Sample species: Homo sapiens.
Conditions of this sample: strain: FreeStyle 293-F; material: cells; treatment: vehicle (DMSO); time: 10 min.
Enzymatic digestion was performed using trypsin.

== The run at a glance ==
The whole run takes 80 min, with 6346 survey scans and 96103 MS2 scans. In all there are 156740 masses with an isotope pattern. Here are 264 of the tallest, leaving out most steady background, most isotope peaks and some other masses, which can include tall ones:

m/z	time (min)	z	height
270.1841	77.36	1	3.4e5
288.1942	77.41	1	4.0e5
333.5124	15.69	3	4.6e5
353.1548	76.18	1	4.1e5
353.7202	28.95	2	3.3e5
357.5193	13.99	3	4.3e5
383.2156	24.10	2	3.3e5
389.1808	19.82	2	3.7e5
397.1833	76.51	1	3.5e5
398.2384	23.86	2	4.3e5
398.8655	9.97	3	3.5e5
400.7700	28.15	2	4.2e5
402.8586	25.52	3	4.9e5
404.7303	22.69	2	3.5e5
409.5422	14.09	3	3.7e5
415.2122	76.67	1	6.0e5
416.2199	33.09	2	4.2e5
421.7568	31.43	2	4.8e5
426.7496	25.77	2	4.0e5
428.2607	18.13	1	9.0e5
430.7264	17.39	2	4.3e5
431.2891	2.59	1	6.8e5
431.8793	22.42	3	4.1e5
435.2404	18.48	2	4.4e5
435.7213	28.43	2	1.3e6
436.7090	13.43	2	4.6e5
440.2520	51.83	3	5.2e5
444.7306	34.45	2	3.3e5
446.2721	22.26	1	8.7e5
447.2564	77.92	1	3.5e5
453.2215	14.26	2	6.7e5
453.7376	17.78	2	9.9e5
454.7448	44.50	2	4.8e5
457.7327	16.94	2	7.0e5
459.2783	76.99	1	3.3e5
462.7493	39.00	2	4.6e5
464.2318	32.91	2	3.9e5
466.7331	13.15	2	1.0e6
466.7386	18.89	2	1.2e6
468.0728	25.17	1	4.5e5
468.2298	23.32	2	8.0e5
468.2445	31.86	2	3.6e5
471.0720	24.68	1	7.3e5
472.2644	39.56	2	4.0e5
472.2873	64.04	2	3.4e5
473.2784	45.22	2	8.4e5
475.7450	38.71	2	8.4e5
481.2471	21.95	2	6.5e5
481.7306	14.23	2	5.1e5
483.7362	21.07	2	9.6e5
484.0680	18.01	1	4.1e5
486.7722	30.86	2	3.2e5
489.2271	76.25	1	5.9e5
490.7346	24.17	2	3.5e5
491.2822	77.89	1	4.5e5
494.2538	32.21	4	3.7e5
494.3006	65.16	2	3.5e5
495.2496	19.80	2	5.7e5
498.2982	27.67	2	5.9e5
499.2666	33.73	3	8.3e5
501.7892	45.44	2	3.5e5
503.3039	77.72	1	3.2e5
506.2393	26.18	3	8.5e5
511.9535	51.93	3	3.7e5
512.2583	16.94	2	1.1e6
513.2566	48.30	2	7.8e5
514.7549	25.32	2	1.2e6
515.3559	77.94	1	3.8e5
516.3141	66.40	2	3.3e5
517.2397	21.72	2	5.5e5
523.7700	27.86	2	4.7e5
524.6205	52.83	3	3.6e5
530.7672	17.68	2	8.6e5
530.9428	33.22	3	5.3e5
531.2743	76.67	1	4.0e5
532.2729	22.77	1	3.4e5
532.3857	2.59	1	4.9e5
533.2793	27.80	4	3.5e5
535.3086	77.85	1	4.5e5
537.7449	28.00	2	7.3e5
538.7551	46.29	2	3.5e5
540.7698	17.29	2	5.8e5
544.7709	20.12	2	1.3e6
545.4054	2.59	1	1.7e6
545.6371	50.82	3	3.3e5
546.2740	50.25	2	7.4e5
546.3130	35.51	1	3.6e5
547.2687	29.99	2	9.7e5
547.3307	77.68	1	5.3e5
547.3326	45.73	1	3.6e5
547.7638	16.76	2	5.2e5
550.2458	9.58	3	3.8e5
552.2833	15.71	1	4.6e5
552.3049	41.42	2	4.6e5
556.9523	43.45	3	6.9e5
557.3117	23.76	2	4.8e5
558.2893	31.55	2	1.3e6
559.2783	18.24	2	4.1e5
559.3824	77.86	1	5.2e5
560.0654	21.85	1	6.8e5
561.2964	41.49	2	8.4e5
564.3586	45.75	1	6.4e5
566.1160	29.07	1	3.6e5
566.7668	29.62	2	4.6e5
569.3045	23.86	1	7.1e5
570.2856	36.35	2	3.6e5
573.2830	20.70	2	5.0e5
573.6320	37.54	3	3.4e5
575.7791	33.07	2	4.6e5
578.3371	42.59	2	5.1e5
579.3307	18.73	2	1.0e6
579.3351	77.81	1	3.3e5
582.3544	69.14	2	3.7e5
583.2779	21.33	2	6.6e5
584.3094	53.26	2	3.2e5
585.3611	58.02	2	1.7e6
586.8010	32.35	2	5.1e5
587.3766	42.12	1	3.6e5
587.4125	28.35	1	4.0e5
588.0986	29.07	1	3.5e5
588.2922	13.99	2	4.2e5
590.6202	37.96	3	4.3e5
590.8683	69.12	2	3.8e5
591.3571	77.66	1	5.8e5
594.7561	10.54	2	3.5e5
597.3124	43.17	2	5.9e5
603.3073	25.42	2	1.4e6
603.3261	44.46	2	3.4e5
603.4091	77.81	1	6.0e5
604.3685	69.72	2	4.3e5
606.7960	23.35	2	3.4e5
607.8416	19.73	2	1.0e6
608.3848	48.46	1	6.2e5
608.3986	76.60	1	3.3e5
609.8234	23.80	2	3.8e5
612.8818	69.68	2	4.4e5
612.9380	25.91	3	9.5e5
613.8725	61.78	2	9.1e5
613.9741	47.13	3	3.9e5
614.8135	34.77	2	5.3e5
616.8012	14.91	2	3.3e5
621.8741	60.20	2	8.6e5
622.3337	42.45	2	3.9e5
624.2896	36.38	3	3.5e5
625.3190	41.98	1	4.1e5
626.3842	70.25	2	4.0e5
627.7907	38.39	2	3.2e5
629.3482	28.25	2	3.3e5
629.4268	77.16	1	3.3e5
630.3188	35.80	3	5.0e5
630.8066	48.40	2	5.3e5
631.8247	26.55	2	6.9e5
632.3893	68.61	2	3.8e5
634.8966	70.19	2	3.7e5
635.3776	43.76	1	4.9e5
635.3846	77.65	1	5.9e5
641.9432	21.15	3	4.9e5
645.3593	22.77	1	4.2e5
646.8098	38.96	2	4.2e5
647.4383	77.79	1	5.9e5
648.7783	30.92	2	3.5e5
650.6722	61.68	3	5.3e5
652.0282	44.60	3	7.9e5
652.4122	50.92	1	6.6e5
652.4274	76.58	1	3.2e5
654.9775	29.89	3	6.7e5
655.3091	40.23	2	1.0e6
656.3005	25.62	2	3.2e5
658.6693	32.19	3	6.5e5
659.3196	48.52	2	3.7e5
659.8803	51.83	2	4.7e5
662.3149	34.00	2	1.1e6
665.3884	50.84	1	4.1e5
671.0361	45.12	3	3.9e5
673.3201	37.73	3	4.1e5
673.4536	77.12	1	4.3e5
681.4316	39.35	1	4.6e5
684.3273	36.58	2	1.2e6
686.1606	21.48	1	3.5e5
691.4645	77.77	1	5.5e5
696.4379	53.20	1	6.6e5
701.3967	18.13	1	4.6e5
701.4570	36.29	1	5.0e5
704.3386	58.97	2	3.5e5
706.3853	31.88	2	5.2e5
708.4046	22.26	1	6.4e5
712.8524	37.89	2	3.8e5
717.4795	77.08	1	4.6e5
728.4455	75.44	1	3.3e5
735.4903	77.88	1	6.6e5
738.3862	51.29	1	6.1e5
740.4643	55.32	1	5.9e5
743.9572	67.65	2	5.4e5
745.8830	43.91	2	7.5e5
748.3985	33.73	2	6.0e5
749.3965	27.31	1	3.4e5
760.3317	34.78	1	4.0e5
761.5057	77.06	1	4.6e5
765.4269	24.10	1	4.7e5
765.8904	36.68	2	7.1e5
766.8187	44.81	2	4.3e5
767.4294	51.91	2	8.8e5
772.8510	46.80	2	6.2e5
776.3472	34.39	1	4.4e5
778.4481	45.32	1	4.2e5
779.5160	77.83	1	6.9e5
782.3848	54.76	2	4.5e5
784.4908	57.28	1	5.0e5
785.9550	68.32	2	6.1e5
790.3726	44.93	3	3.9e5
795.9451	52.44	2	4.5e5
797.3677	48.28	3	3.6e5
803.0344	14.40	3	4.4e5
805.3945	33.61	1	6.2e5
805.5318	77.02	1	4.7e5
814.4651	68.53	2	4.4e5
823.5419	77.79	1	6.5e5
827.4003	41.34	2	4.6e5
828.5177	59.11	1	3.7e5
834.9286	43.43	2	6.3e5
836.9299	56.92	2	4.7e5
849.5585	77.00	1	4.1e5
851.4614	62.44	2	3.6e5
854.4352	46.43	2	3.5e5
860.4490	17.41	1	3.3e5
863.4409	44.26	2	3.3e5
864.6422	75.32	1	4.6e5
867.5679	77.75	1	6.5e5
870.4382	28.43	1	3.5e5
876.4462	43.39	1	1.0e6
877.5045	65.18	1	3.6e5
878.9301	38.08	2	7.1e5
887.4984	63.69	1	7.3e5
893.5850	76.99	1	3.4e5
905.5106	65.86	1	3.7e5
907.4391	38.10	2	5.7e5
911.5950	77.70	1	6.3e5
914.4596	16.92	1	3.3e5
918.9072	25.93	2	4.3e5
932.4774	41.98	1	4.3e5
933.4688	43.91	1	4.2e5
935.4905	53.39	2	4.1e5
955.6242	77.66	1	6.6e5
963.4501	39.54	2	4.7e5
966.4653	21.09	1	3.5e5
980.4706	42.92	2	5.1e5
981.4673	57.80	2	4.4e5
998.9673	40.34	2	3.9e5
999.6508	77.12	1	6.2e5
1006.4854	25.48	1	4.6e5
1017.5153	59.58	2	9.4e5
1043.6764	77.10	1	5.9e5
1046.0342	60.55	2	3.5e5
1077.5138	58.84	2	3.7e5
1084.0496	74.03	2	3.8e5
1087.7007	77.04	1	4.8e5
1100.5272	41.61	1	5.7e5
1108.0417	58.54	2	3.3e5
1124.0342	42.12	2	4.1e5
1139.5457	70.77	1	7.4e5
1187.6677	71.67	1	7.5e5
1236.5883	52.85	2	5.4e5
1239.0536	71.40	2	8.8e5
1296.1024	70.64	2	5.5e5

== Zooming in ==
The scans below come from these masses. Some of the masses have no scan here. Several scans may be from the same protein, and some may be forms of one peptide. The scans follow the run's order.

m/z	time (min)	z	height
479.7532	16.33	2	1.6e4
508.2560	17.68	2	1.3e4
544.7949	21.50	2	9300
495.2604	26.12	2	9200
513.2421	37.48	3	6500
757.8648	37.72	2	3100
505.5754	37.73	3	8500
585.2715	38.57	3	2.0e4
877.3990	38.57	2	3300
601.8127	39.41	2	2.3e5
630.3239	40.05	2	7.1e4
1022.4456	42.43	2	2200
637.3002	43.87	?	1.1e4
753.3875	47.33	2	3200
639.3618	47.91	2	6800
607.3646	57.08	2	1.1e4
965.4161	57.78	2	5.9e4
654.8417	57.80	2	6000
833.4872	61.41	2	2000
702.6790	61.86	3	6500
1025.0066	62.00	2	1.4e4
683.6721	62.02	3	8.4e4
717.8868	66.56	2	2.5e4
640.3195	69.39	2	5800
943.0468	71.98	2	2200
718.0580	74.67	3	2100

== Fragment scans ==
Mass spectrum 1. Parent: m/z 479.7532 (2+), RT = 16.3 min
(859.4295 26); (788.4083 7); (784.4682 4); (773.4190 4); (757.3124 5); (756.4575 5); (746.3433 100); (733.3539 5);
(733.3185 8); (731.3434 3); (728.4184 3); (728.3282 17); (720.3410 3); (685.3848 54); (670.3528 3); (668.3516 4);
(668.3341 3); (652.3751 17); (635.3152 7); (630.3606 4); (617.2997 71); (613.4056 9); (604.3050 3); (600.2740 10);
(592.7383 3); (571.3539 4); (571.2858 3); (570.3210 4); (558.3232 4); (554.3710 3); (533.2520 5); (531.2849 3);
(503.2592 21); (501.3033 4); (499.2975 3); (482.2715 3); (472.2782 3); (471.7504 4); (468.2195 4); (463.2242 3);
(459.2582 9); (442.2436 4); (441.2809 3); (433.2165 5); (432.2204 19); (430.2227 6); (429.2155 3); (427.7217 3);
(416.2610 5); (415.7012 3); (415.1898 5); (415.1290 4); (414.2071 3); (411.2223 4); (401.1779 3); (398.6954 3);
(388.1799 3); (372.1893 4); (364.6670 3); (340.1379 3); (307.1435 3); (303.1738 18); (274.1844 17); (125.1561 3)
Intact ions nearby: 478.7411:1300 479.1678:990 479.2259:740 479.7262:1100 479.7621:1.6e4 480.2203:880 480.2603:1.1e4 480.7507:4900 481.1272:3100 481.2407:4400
Candidate sequences: {"VLENAEGAR": "99%"}
Protein: Stress-70 protein, mitochondrial (HSPA9, P38646)
Fragment matches:
303.1738 → y3
364.6670 → y7-H2O++
414.2071 → y4-H2O
415.1898 → y4-NH3
430.2227 → y8++
432.2204 → y4
503.2592 → y5
600.2740 → y6-NH3
617.2997 → y6
728.3282 → y7-H2O
746.3433 → y7
859.4295 → y8

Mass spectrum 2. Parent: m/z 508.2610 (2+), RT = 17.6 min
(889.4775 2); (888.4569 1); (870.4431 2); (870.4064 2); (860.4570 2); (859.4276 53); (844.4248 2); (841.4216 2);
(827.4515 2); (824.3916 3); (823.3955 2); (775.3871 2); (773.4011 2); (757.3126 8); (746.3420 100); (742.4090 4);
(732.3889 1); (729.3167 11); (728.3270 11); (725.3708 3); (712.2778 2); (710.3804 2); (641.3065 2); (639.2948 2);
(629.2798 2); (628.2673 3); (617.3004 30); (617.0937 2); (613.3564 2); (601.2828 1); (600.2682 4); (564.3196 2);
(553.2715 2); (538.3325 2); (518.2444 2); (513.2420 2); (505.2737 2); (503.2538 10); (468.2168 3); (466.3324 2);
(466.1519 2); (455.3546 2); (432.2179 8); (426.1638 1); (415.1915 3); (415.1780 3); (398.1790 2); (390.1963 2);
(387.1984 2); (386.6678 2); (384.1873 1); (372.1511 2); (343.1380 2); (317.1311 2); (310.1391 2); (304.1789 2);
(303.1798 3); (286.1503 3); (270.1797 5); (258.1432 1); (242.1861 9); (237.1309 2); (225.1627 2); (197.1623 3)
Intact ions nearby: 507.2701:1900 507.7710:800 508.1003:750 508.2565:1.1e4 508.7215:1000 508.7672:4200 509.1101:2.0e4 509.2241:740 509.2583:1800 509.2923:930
Against scan 1, this peptide measures about 57.02 Da heavier. The peaks in common include scan 1's y3, y4, y5, y6, y7 and y8.
Candidate sequences: {"(cam)-VLENAEGAR": "85%", "anything else": "15%"}
Protein: Stress-70 protein, mitochondrial (HSPA9, P38646)
Fragment matches:
242.1861 → a2
270.1797 → b2
286.1503 → y3-NH3
303.1798 → y3
372.1511 → internal-NAEG
415.1915 → y4-NH3
432.2179 → y4
503.2538 → y5
600.2682 → y6-NH3
617.3004 → y6
728.3270 → y7-H2O
729.3167 → y7-NH3
746.3420 → y7
823.3955 → b8-H2O
824.3916 → b8-NH3
841.4216 → b8
859.4276 → y8

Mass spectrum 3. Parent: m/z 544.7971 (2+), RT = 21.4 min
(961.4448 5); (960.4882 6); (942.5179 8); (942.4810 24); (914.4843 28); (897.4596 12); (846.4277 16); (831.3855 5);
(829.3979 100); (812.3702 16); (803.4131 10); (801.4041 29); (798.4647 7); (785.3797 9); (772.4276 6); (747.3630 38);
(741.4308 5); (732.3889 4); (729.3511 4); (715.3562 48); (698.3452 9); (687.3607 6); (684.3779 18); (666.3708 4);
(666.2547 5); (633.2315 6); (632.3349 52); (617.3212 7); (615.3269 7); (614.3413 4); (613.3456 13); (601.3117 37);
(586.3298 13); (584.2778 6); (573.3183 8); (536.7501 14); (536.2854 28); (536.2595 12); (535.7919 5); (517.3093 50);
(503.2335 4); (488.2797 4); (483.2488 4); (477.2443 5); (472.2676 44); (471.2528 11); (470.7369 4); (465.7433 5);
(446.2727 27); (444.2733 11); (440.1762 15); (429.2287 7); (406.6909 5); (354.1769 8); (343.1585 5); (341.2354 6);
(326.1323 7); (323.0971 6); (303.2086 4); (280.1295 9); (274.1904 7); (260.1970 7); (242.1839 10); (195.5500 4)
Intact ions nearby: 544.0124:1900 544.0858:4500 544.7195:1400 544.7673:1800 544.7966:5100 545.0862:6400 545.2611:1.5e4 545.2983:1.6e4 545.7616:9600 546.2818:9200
Candidate sequences: {"RLAMENNIK": "99%"}
Protein: Lipoamide acyltransferase component of branched-chain alpha-keto acid dehydrogenase complex, mitochondrial (DBT, P11182)
Fragment matches:
242.1839 → y2-H2O
260.1970 → y2
341.2354 → b3
406.6909 → b7-NH3++
444.2733 → a4
471.2528 → y4-NH3
472.2676 → b4
488.2797 → y4
535.7919 → precursor-H2O++
536.2854 → precursor-NH3++
573.3183 → a5
584.2778 → b5-NH3
601.3117 → b5
617.3212 → y5
687.3607 → a6
715.3562 → b6
801.4041 → y7-H2O
812.3702 → b7-NH3
829.3979 → b7
914.4843 → y8-H2O
942.4810 → b8

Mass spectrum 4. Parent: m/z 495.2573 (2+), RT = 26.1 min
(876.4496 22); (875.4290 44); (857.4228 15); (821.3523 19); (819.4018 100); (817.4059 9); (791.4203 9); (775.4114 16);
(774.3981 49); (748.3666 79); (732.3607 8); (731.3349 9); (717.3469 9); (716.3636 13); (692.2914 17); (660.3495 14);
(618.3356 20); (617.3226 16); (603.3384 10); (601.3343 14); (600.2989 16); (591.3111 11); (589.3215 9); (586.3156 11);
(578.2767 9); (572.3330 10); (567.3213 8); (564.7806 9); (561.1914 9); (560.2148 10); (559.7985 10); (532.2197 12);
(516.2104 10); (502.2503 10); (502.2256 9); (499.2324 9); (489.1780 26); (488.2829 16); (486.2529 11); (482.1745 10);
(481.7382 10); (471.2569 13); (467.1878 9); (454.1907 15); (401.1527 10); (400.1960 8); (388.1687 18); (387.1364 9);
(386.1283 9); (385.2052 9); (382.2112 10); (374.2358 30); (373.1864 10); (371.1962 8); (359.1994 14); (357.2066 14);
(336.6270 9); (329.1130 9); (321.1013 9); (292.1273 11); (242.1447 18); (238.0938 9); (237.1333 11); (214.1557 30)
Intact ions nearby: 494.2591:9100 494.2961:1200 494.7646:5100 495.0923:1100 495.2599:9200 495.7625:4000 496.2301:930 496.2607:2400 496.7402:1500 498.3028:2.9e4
Compared with scan 3, the neutral mass is about 99.08 Da lighter. The peaks in common include that scan's y4 and y5. Moved by the same mass: scan 3's b4 to 373.1864 (b3 here), b5 to 502.2256 (b4 here).
Candidate sequences: {"(cam)-LAMENNIK": "85%", "anything else": "15%"}
Protein: Lipoamide acyltransferase component of branched-chain alpha-keto acid dehydrogenase complex, mitochondrial (DBT, P11182)
Fragment matches:
214.1557 → a2
357.2066 → y3-NH3
373.1864 → b3
374.2358 → y3
471.2569 → y4-NH3
486.2529 → precursor-H2O++
488.2829 → y4
502.2256 → b4
600.2989 → y5-NH3
617.3226 → y5
731.3349 → y6-NH3
748.3666 → y6
819.4018 → y7

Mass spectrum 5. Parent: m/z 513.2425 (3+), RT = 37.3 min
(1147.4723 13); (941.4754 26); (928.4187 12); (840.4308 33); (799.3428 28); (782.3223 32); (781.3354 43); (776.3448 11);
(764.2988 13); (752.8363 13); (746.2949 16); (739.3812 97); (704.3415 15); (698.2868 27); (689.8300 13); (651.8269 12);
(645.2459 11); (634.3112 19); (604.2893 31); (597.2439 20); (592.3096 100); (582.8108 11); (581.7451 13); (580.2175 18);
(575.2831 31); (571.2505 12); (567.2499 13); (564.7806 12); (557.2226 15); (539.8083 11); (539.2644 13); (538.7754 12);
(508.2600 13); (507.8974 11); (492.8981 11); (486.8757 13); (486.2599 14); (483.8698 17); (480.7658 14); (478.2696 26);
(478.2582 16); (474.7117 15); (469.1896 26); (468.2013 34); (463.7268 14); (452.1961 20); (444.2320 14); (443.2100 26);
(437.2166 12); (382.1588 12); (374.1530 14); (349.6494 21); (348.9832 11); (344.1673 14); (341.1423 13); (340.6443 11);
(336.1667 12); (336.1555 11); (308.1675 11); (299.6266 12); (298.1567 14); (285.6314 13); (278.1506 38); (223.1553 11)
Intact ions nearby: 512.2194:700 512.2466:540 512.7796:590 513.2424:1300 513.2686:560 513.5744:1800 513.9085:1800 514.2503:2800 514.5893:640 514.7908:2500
Candidate sequences: {"C(cam)GIHETTFNSIMK": "99%"}
Protein: Actin, cytoplasmic 2 (ACTG1, P63261) (or a close relative)
Fragment matches:
278.1506 → y2
340.6443 → b6-H2O++
349.6494 → b6++
437.2166 → internal-GIHE
468.2013 → b4
478.2696 → y4
575.2831 → y5-NH3
592.3096 → y5
597.2439 → b5
604.2893 → y10++
651.8269 → y11-H2O++
698.2868 → b6
739.3812 → y6
781.3354 → b7-H2O
799.3428 → b7
840.4308 → y7
941.4754 → y8
1147.4723 → b10

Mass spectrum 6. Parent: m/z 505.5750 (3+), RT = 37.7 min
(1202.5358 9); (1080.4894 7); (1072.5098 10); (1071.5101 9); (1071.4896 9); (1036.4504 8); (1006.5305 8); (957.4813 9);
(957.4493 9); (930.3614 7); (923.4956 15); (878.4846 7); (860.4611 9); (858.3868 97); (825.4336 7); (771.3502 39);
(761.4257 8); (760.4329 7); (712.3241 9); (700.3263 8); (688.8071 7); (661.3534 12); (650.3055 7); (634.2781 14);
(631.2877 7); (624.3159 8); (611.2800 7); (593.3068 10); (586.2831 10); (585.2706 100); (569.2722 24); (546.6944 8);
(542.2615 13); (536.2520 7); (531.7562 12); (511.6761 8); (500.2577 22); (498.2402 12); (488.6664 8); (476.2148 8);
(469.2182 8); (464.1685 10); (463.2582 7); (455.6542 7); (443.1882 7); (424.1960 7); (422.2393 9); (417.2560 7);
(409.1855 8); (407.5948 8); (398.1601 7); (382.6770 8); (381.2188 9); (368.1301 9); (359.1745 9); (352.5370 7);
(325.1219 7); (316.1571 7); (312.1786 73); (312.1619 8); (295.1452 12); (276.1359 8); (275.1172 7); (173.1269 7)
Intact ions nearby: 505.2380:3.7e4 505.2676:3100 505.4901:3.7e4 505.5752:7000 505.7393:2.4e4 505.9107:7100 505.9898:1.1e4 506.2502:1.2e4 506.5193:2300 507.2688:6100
Candidate sequences: {"AQIMNVSWSADHR": "99%"}
Protein: Lipoamide acyltransferase component of branched-chain alpha-keto acid dehydrogenase complex, mitochondrial (DBT, P11182)
Fragment matches:
312.1786 → y2
359.1745 → internal-IMN
498.2402 → y4
536.2520 → y9++
585.2706 → y5
771.3502 → y6
858.3868 → y7
957.4493 → y8
1071.4896 → y9
1202.5358 → y10

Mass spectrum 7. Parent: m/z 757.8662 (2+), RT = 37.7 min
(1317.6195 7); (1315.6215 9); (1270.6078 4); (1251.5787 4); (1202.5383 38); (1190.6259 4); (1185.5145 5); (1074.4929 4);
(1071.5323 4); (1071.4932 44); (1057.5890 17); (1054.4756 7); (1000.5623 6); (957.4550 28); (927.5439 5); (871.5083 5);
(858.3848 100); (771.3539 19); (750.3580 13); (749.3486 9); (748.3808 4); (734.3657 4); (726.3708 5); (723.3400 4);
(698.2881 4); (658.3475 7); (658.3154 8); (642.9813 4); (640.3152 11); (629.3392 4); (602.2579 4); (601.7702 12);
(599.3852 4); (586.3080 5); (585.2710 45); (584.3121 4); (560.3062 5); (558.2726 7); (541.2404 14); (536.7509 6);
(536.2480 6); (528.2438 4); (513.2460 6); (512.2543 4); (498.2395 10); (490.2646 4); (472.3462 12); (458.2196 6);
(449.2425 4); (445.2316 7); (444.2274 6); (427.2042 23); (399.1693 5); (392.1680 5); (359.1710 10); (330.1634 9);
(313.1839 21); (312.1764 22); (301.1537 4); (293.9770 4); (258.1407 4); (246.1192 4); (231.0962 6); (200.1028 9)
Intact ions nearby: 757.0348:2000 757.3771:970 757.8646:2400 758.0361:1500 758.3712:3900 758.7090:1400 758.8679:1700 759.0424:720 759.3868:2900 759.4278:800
Same neutral mass as scan 6, in a different charge state and at about the same time. The peaks in common include scan 6's y4, y5, y6, y7, y8, y9, y9++ and y10.
Candidate sequences: {"AQIMNVSWSADHR": "99%"}
Protein: Lipoamide acyltransferase component of branched-chain alpha-keto acid dehydrogenase complex, mitochondrial (DBT, P11182)
Fragment matches:
200.1028 → b2
312.1764 → y2
313.1839 → b3
427.2042 → y3
444.2274 → b4
498.2395 → y4
536.2480 → y9++
536.7509 → y9++ isotope
541.2404 → b5-NH3
558.2726 → b5
585.2710 → y5
601.7702 → y10++
640.3152 → b6-NH3
658.3154 → y11++
726.3708 → b7-H2O
749.3486 → precursor-NH3++
771.3539 → y6
858.3848 → y7
957.4550 → y8
1054.4756 → y9-NH3
1071.4932 → y9
1202.5383 → y10
1315.6215 → y11

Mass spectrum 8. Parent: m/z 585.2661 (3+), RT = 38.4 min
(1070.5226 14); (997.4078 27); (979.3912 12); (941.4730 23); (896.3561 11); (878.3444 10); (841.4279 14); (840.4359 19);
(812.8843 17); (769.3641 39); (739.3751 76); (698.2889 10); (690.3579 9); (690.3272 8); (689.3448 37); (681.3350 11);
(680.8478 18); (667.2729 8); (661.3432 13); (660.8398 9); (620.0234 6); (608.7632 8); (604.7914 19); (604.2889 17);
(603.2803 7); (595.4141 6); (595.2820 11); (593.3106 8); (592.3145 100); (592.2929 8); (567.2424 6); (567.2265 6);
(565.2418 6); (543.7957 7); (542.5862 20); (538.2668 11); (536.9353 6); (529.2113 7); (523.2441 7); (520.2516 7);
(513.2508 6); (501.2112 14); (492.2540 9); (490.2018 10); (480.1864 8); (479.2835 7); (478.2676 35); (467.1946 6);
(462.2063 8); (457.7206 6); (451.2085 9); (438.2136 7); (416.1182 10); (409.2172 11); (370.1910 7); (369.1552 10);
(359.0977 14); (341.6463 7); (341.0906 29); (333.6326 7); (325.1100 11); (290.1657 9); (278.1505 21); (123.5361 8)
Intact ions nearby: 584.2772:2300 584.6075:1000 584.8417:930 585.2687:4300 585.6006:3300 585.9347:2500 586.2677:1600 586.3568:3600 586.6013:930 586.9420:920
Compared with scan 5, the neutral mass is about 216.07 Da heavier. Shared peaks include scan 5's y2, y4, y5, y6, y7, y8 and y10++.
Candidate sequences: {"ESC(cam)GIHETTFNSIMK": "99%"}
Protein: Actin, cytoplasmic 2 (ACTG1, P63261) (or a close relative)
Fragment matches:
278.1505 → y2
333.6326 → b6-H2O++
359.0977 → b3-H2O
370.1910 → y6++
416.1182 → b4-H2O
478.2676 → y4
529.2113 → b5-H2O
592.3145 → y5
595.2820 → y10-H2O++
604.2889 → y10++
604.7914 → y10++ isotope
660.8398 → y11++
661.3432 → y11++ isotope
689.3448 → y12++
739.3751 → y6
769.3641 → y13++
812.8843 → y14++
840.4359 → y7
896.3561 → b8-H2O
941.4730 → y8
997.4078 → b9-H2O
1070.5226 → y9

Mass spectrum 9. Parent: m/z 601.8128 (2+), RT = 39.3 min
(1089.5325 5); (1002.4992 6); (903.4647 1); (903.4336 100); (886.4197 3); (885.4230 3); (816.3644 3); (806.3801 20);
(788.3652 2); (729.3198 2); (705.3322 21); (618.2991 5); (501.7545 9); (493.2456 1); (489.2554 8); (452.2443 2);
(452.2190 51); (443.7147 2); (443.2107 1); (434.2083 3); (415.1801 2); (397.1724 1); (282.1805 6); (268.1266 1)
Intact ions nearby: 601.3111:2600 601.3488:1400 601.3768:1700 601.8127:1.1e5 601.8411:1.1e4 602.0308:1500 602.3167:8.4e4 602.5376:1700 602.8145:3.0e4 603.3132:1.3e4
Candidate sequences: {"LSVPTSEWQR": "99%"}
Fragment matches:
282.1805 → b3-H2O
415.1801 → internal-PTSE
443.2107 → y7-H2O++
452.2190 → y7++
489.2554 → y3
493.2456 → y8-NH3++
501.7545 → y8++
618.2991 → y4
705.3322 → y5
729.3198 → internal-PTSEWQ
788.3652 → y6-H2O
806.3801 → y6
885.4230 → y7-H2O
886.4197 → y7-H2O isotope
903.4336 → y7
1002.4992 → y8
1089.5325 → y9

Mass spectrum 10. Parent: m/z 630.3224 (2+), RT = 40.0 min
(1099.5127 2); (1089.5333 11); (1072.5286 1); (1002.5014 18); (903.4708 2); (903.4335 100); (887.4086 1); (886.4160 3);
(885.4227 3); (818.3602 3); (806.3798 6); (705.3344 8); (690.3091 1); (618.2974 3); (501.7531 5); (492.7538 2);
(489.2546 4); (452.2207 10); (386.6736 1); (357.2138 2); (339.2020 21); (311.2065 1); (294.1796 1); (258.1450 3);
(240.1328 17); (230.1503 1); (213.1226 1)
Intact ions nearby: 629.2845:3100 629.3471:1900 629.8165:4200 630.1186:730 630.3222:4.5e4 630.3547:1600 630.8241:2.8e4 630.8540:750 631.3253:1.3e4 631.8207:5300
Relative to scan 9, this peptide measures about 57.02 Da heavier. Recurring here: scan 9's y4, y5, y6, y7, y7++, y8, y8++ and y9.
Candidate sequences: {"(cam)-LSVPTSEWQR": "85%", "anything else": "15%"}
Fragment matches:
230.1503 → a2
240.1328 → b2-H2O
258.1450 → b2
339.2020 → b3-H2O
357.2138 → b3
452.2207 → y7++
489.2546 → y3
492.7538 → y8-H2O++
501.7531 → y8++
618.2974 → y4
705.3344 → y5
806.3798 → y6
885.4227 → y7-H2O
903.4335 → y7
1002.5014 → y8
1089.5333 → y9

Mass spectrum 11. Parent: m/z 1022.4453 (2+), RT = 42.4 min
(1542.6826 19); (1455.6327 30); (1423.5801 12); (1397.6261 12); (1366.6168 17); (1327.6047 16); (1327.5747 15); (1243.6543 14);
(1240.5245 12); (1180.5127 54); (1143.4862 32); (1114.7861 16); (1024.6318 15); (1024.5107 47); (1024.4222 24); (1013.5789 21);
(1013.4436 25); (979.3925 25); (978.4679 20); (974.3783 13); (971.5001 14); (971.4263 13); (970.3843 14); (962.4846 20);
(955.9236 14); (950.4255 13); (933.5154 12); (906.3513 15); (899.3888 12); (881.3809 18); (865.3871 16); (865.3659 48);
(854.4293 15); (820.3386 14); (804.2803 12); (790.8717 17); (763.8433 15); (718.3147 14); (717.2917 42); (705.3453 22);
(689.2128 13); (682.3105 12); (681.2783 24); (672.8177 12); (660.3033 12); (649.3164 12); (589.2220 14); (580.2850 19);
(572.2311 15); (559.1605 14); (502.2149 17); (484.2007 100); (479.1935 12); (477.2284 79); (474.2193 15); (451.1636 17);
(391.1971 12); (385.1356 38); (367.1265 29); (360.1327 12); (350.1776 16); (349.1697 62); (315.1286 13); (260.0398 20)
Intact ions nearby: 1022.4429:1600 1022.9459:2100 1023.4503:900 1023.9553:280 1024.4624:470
Candidate sequences: {"EGDTVSQFDSIC(cam)EVQSDK": "99%"}
Protein: Lipoamide acyltransferase component of branched-chain alpha-keto acid dehydrogenase complex, mitochondrial (DBT, P11182)
Fragment matches:
349.1697 → y3
385.1356 → b4-H2O
474.2193 → a5
477.2284 → y4
484.2007 → b5-H2O
502.2149 → b5
705.3453 → y6
717.2917 → b7
865.3659 → y7
978.4679 → y8
979.3925 → b9
1013.4436 → precursor-H2O++
1180.5127 → y10
1327.5747 → y11
1455.6327 → y12
1542.6826 → y13

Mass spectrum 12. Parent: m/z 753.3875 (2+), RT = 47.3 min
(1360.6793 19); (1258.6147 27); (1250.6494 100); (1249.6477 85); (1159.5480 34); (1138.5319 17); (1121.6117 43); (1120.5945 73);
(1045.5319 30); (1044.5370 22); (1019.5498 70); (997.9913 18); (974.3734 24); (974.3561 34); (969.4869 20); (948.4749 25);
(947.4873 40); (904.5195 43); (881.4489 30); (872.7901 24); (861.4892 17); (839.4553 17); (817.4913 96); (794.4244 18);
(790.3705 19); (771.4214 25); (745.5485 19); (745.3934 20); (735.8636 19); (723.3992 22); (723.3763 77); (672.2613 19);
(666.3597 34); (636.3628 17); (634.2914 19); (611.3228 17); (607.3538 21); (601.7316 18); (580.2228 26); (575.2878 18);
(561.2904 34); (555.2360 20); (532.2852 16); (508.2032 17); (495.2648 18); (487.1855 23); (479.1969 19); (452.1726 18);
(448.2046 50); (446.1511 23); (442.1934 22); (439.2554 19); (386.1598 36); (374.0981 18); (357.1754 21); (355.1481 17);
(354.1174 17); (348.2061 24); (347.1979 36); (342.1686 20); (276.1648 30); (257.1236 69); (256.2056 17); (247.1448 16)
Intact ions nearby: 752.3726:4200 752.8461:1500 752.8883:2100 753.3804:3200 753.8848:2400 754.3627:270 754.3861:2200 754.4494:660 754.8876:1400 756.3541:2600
Candidate sequences: {"(cam)-AQETDSPLFLATR": "75%", "anything else": "25%"}
Protein: Exportin-4 (XPO4, Q9C0E2), if the peptide is right
Fragment matches:
257.1236 → b2
276.1648 → y2
347.1979 → y3
386.1598 → b3
607.3538 → y5
817.4913 → y7
904.5195 → y8
1019.5498 → y9
1120.5945 → y10
1159.5480 → b10
1249.6477 → y11
1250.6494 → y11 isotope
1360.6793 → y12-NH3

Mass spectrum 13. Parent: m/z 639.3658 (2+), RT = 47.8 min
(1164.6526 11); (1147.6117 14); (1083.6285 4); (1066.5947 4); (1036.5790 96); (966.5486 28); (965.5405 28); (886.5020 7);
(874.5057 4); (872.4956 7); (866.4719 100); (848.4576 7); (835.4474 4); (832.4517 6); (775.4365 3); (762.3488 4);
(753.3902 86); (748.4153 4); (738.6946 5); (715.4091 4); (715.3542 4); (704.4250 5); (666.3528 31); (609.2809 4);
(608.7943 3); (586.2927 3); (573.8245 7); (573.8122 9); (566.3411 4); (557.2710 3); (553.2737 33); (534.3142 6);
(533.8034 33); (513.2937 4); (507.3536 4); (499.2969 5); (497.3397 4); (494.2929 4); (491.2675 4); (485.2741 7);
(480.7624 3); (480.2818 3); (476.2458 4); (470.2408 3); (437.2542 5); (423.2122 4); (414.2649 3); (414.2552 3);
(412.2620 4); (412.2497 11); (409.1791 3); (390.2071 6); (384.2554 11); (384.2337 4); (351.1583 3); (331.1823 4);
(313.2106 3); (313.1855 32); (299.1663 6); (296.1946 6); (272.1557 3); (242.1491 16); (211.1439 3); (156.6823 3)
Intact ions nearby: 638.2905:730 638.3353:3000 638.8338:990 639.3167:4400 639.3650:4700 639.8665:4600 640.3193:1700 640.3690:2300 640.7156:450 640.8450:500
Candidate sequences: {"IQAVLSLYASGR": "99%"}
Protein: Actin, cytoplasmic 2 (ACTG1, P63261) (or a close relative)
Fragment matches:
242.1491 → b2
313.1855 → b3
390.2071 → y4
412.2497 → b4
553.2737 → y5
573.8122 → y11-H2O++
666.3528 → y6
753.3902 → y7
848.4576 → y8-H2O
866.4719 → y8
965.5405 → y9
966.5486 → y9 isotope
1036.5790 → y10
1147.6117 → y11-NH3
1164.6526 → y11

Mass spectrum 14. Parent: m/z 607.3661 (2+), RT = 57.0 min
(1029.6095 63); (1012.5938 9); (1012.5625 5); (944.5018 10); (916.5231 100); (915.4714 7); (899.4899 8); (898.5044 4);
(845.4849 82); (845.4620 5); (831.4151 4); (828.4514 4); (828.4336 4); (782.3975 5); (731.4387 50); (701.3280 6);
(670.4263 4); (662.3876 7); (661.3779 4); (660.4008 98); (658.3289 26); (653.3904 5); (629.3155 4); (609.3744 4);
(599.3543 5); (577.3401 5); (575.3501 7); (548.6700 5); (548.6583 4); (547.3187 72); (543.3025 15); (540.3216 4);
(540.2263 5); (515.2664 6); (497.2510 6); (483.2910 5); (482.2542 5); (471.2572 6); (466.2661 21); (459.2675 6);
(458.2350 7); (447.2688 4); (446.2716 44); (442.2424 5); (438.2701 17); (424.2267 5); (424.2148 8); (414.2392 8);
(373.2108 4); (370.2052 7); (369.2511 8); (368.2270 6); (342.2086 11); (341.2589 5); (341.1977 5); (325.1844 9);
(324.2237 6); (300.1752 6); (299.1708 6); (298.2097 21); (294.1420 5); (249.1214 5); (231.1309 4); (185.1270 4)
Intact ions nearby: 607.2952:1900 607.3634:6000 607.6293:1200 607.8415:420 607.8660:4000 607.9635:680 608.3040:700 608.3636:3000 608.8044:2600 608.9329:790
Candidate sequences: {"ALLANALTSALR": "99%"}
Protein: Transmembrane protein 33 (TMEM33, P57088)
Fragment matches:
185.1270 → b2
298.2097 → b3
299.1708 → internal-LAN
342.2086 → y3-NH3
369.2511 → b4
370.2052 → internal-LANA
414.2392 → y8-H2O++
446.2716 → y4
466.2661 → b5-NH3
483.2910 → b5
547.3187 → y5
660.4008 → y6
731.4387 → y7
828.4514 → y8-NH3
845.4849 → y8
898.5044 → y9-H2O
899.4899 → y9-NH3
916.5231 → y9
1012.5938 → y10-NH3
1029.6095 → y10

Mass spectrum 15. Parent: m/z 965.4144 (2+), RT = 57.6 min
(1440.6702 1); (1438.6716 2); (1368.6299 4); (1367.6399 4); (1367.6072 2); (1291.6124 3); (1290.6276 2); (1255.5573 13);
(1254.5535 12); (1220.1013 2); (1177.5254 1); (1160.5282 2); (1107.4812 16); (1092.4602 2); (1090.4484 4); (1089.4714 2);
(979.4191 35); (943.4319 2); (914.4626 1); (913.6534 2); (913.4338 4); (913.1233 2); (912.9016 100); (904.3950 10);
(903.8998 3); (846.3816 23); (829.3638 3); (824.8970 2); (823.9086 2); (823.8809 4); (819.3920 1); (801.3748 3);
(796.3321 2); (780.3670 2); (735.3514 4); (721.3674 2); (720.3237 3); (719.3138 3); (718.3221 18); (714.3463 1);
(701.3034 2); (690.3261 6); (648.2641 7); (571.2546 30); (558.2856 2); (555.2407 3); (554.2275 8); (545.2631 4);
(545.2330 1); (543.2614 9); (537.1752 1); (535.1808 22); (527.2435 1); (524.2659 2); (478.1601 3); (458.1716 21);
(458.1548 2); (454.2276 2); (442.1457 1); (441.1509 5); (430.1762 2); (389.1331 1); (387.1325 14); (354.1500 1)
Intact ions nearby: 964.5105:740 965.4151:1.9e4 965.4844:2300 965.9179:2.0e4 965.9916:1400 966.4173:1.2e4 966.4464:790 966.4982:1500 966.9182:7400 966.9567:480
Candidate sequences: {"C(cam)PEALFQPSFLGMESC(cam)G": "99%"}
Protein: Actin, cytoplasmic 2 (ACTG1, P63261) (or a close relative)
Fragment matches:
387.1325 → b3
430.1762 → a4
458.1716 → b4
543.2614 → a5
571.2546 → b5
690.3261 → a6
718.3221 → b6
829.3638 → b7-NH3
846.3816 → b7
943.4319 → b8
1177.5254 → b10
1290.6276 → b11

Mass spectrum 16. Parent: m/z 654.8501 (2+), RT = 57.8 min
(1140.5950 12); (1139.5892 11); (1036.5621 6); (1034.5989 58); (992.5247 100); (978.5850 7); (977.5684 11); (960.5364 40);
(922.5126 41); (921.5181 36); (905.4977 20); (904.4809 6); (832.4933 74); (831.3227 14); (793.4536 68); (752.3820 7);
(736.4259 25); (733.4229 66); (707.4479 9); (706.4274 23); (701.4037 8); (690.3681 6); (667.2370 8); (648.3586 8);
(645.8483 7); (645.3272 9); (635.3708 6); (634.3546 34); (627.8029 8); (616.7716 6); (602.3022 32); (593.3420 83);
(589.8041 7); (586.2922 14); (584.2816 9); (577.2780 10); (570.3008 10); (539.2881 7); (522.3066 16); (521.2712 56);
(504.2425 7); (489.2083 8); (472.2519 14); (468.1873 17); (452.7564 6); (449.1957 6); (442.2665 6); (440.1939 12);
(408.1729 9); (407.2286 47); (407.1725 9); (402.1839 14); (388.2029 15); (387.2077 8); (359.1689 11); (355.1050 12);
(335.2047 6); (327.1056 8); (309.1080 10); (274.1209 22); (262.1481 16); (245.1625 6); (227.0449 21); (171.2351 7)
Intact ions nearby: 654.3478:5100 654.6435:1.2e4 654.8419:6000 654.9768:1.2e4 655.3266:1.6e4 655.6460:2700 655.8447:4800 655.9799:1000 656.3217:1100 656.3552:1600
Candidate sequences: {"LC(cam)LQSIAFISR isolated at M+1": "90%"}
Protein: Transmembrane protein 33 (TMEM33, P57088)
Fragment matches:
262.1481 → y2
274.1209 → b2
387.2077 → b3
402.1839 → internal-C(cam)LQ
442.2665 → internal-LQSI
452.7564 → y8-NH3++
522.3066 → y4
584.2816 → b5-H2O
593.3420 → y5
602.3022 → b5
645.8483 → precursor-NH3++
706.4274 → y6
793.4536 → y7
904.4809 → y8-NH3
921.5181 → y8
1034.5989 → y9

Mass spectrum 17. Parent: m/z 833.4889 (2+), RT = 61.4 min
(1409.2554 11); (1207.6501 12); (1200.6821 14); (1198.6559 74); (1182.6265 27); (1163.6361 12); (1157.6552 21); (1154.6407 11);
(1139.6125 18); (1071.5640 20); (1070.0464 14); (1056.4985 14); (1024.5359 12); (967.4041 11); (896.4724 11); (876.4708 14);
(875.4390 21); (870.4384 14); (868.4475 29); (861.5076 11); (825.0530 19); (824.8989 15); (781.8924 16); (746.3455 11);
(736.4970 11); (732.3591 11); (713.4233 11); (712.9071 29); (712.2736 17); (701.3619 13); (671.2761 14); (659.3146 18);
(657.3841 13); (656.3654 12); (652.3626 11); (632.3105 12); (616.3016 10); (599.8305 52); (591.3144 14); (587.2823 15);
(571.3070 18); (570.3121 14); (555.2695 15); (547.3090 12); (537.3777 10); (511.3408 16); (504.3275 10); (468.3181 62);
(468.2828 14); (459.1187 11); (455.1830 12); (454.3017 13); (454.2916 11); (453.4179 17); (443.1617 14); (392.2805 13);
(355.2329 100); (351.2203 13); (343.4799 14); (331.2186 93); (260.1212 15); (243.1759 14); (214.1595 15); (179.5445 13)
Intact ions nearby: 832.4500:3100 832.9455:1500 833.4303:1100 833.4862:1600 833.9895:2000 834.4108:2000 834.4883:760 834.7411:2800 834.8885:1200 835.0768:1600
Candidate sequences: {"(cam)-IALLPLLQAETDRR": "40%", "anything else": "60%"}
Protein: NADH dehydrogenase [ubiquinone] 1 alpha subcomplex subunit 13 (NDUFA13, Q9P0J0), if the peptide is right
Fragment matches:
331.2186 → y2
355.2329 → b3
468.3181 → b4
591.3144 → y10-NH3++
599.8305 → y10++
652.3626 → internal-PLLQAE
656.3654 → y11++
659.3146 → y5-NH3
712.9071 → y12++
875.4390 → y7
1198.6559 → y10

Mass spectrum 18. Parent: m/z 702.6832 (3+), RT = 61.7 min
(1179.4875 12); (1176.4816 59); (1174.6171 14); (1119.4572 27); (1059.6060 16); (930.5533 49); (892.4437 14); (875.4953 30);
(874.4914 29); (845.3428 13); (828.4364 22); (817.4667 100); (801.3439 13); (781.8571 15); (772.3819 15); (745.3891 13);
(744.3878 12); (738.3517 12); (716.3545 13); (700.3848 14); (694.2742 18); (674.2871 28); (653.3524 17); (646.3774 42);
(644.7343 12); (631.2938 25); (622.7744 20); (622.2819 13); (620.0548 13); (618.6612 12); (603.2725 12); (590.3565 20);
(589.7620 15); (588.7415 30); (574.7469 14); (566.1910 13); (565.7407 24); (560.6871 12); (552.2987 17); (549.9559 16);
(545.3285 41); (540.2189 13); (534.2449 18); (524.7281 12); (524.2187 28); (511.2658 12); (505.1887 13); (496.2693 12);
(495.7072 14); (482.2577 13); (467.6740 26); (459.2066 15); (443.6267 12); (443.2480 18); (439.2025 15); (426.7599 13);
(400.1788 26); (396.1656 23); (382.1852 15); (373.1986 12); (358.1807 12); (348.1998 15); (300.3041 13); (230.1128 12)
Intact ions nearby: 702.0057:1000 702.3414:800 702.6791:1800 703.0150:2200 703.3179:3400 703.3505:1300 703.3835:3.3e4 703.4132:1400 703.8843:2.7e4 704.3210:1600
Candidate sequences: {"(cam)-IPHFGYC(cam)DEIDLTELVK": "35%", "IPH(cam)FGYC(cam)DEIDLTELVK": "20%", "IPHFGYC(cam)DEIDLTE(cam)LVK": "10%", "anything else": "35%"}
Localization is not certain.
Protein: Lipoamide acyltransferase component of branched-chain alpha-keto acid dehydrogenase complex, mitochondrial (DBT, P11182), if the peptide is right
Fragment matches, assuming the first:
443.2480 → internal-IDLT
459.2066 → internal-DLTE
524.2187 → b8++
552.2987 → b4
588.7415 → b9++
744.3878 → a6
772.3819 → b6
817.4667 → y7
930.5533 → y8
1059.6060 → y9
1174.6171 → y10
1176.4816 → b9

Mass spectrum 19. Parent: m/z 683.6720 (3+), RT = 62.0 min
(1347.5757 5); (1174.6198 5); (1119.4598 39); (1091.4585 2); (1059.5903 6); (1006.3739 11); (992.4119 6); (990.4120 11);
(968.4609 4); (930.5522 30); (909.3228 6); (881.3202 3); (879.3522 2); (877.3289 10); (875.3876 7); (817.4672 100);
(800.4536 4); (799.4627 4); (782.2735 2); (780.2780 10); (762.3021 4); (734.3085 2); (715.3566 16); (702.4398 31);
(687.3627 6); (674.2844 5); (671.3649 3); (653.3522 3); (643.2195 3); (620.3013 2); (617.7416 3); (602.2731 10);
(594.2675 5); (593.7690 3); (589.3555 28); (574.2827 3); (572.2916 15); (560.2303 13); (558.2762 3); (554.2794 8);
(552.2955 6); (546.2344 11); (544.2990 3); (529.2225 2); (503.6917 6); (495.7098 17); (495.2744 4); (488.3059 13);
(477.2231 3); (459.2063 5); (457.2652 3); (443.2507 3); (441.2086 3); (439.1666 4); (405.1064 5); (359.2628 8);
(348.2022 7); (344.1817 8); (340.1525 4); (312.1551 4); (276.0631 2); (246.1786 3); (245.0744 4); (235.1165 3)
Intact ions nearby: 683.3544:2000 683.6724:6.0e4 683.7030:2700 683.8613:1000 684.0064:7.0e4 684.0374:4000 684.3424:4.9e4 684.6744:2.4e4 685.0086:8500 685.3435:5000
Candidate sequences: {"IPHFGYC(cam)DEIDLTELVK": "99%"}
Protein: Lipoamide acyltransferase component of branched-chain alpha-keto acid dehydrogenase complex, mitochondrial (DBT, P11182)
Fragment matches:
235.1165 → internal-PH
245.0744 → internal-DE
246.1786 → y2
276.0631 → internal-C(cam)D
344.1817 → internal-LTE
348.2022 → b3
359.2628 → y3
405.1064 → internal-C(cam)DE
443.2507 → internal-IDLT
457.2652 → y8-NH3++
459.2063 → internal-DLTE
488.3059 → y4
495.2744 → b4
495.7098 → b8++
552.2955 → b5
560.2303 → b9++
589.3555 → y5
602.2731 → internal-PHFGY
674.2844 → b11++
687.3627 → a6
702.4398 → y6
715.3566 → b6
762.3021 → internal-PHFGYC(cam)
799.4627 → y7-H2O
817.4672 → y7
875.3876 → b7
930.5522 → y8
968.4609 → y16++
990.4120 → b8
1059.5903 → y9
1091.4585 → a9
1119.4598 → b9
1174.6198 → y10
1347.5757 → b11

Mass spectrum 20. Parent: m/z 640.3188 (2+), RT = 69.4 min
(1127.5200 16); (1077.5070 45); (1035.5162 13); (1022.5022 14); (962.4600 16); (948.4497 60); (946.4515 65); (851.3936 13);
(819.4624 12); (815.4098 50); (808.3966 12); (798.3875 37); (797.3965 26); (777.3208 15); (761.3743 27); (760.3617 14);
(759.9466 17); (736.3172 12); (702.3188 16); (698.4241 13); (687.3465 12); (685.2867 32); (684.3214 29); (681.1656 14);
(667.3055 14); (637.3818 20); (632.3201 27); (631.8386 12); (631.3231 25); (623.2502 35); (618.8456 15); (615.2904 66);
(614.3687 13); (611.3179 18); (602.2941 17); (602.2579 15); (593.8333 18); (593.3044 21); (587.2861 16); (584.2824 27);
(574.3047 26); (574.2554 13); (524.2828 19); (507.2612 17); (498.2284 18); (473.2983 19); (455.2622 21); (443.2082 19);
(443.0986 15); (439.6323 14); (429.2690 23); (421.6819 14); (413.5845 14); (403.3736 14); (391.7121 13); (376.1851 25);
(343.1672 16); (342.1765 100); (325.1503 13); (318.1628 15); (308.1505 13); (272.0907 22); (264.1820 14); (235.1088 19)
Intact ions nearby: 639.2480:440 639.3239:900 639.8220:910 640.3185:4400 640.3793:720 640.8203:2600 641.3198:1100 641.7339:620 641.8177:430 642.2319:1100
Candidate sequences: {"NVQIC(cam)SIFDIA": "99%"}
Protein: Lipoamide acyltransferase component of branched-chain alpha-keto acid dehydrogenase complex, mitochondrial (DBT, P11182)
Fragment matches:
318.1628 → y3
325.1503 → b3-NH3
342.1765 → b3
376.1851 → internal-IFD
455.2622 → b4
615.2904 → b5
631.3231 → precursor-H2O++
684.3214 → b6-H2O
685.2867 → b6-NH3
702.3188 → b6
797.3965 → b7-H2O
798.3875 → b7-NH3
815.4098 → b7
962.4600 → b8
1077.5070 → b9

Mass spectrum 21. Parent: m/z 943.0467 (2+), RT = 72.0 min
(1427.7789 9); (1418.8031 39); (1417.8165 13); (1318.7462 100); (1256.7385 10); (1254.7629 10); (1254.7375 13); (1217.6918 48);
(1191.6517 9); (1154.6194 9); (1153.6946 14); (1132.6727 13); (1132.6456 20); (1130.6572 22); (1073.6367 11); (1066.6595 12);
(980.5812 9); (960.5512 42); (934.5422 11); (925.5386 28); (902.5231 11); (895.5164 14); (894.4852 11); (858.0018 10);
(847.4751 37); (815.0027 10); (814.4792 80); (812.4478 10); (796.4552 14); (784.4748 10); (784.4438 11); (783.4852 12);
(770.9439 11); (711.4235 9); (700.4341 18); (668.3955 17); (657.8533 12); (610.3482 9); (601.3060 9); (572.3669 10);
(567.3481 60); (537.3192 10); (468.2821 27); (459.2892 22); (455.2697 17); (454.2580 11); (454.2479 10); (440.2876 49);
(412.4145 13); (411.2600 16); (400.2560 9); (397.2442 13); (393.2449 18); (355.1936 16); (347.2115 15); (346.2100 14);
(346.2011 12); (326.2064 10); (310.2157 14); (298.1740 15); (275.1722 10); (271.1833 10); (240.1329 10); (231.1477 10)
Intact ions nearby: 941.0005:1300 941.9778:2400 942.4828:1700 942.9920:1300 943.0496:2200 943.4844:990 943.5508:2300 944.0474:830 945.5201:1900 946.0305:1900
Candidate sequences: {"GISPIVTSGLIM(ox)QLLAGAK": "99%"}
Protein: Protein transport protein Sec61 subunit alpha isoform 1 (SEC61A1, P61619) (or a close relative)
Fragment matches:
240.1329 → b3-H2O
275.1722 → y3
298.1740 → internal-ISP
346.2100 → y4
355.1936 → b4
397.2442 → internal-SPIV
411.2600 → internal-ISPI
440.2876 → a5
459.2892 → y5
468.2821 → b5
537.3192 → y10++
567.3481 → b6
572.3669 → y6
668.3955 → b7
700.4341 → y7
812.4478 → b9
814.4792 → y16++
847.4751 → y8
858.0018 → y17++
925.5386 → b10
934.5422 → precursor-NH3++
960.5512 → y9
1066.6595 → y11-CH4SO
1073.6367 → y10
1130.6572 → y11
1153.6946 → y12-CH4SO
1217.6918 → y12
1254.7375 → y13-CH4SO
1318.7462 → y13
1417.8165 → y14

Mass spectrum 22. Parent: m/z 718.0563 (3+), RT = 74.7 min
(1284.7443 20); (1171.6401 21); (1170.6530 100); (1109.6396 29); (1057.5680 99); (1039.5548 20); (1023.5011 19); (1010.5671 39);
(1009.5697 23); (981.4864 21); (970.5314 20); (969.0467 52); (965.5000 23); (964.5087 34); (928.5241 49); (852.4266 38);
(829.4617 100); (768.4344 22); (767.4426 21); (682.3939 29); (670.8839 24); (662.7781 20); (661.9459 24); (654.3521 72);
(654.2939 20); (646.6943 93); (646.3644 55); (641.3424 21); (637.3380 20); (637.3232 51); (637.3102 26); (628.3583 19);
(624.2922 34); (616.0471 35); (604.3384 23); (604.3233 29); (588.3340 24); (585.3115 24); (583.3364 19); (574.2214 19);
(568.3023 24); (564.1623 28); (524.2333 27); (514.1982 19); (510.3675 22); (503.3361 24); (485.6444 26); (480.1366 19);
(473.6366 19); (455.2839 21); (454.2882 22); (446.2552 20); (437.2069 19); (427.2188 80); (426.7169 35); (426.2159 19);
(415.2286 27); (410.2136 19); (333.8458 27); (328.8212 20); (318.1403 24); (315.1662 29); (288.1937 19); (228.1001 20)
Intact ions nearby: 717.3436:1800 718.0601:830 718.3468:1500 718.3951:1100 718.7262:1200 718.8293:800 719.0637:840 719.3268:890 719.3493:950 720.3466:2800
Candidate sequences: {"NTPETVNLIIEVFVEVAHK": "90%"}
Protein: Exportin-4 (XPO4, Q9C0E2)
Fragment matches:
315.1662 → internal-TVN
415.2286 → y7++
427.2188 → internal-PETV
455.2839 → internal-IIEV
624.2922 → b6-H2O
646.3644 → y17+++
646.6943 → y17+++ isotope
682.3939 → y6
829.4617 → y7
852.4266 → b8-NH3
928.5241 → y8
964.5087 → b9-H2O
965.5000 → b9-NH3
969.0467 → y17++
1010.5671 → y18-H2O++
1039.5548 → y9-H2O
1057.5680 → y9
1170.6530 → y10

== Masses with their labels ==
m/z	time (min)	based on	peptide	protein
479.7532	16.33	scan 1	VLENAEGAR	HSPA9
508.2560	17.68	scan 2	(cam)-VLENAEGAR	HSPA9
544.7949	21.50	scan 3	RLAMENNIK	DBT
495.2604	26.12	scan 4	(cam)-LAMENNIK	DBT
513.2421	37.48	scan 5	C(cam)GIHETTFNSIMK	ACTG1 (or a close relative)
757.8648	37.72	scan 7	AQIMNVSWSADHR	DBT
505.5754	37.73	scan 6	AQIMNVSWSADHR	DBT
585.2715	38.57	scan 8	ESC(cam)GIHETTFNSIMK	ACTG1 (or a close relative)
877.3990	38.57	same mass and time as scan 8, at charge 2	ESC(cam)GIHETTFNSIMK	ACTG1 (or a close relative)
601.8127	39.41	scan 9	LSVPTSEWQR	-
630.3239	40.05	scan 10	(cam)-LSVPTSEWQR	-
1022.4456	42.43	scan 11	EGDTVSQFDSIC(cam)EVQSDK	DBT
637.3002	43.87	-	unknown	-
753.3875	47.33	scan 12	(cam)-AQETDSPLFLATR (uncertain)	XPO4, if the peptide is right
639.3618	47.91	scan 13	IQAVLSLYASGR	ACTG1 (or a close relative)
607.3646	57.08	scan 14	ALLANALTSALR	TMEM33
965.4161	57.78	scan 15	C(cam)PEALFQPSFLGMESC(cam)G	ACTG1 (or a close relative)
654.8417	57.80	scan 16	LC(cam)LQSIAFISR isolated at M+1	TMEM33
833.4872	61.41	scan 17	(cam)-IALLPLLQAETDRR (only a guess)	NDUFA13, if the peptide is right
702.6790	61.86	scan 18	(cam)-IPHFGYC(cam)DEIDLTELVK (only a guess)	DBT, if the peptide is right
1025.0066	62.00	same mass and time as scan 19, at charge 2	IPHFGYC(cam)DEIDLTELVK	DBT
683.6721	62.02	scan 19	IPHFGYC(cam)DEIDLTELVK	DBT
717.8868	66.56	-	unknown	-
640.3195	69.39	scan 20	NVQIC(cam)SIFDIA	DBT
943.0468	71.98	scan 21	GISPIVTSGLIM(ox)QLLAGAK	SEC61A1 (or a close relative)
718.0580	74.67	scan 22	NTPETVNLIIEVFVEVAHK	XPO4

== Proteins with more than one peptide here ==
- Scans 3, 4, 6, 7, 11, 19 and 20: 6 peptides of Lipoamide acyltransferase component of branched-chain alpha-keto acid dehydrogenase complex, mitochondrial (DBT, P11182). These scans cover residues 88-105, 179-187, 273-289, 361-371 and 441-453 of its 482 residues. Scan 18 may belong here too.
- Scans 5, 8, 13 and 15: 4 peptides of Actin, cytoplasmic 2 (ACTG1, P63261). These scans cover residues 136-147 and 257-284 of its 375 residues. Each could also come from a close relative.
- Scans 14 and 16: 2 peptides of Transmembrane protein 33 (TMEM33, P57088). These scans cover residues 58-69 and 231-241 of its 247 residues.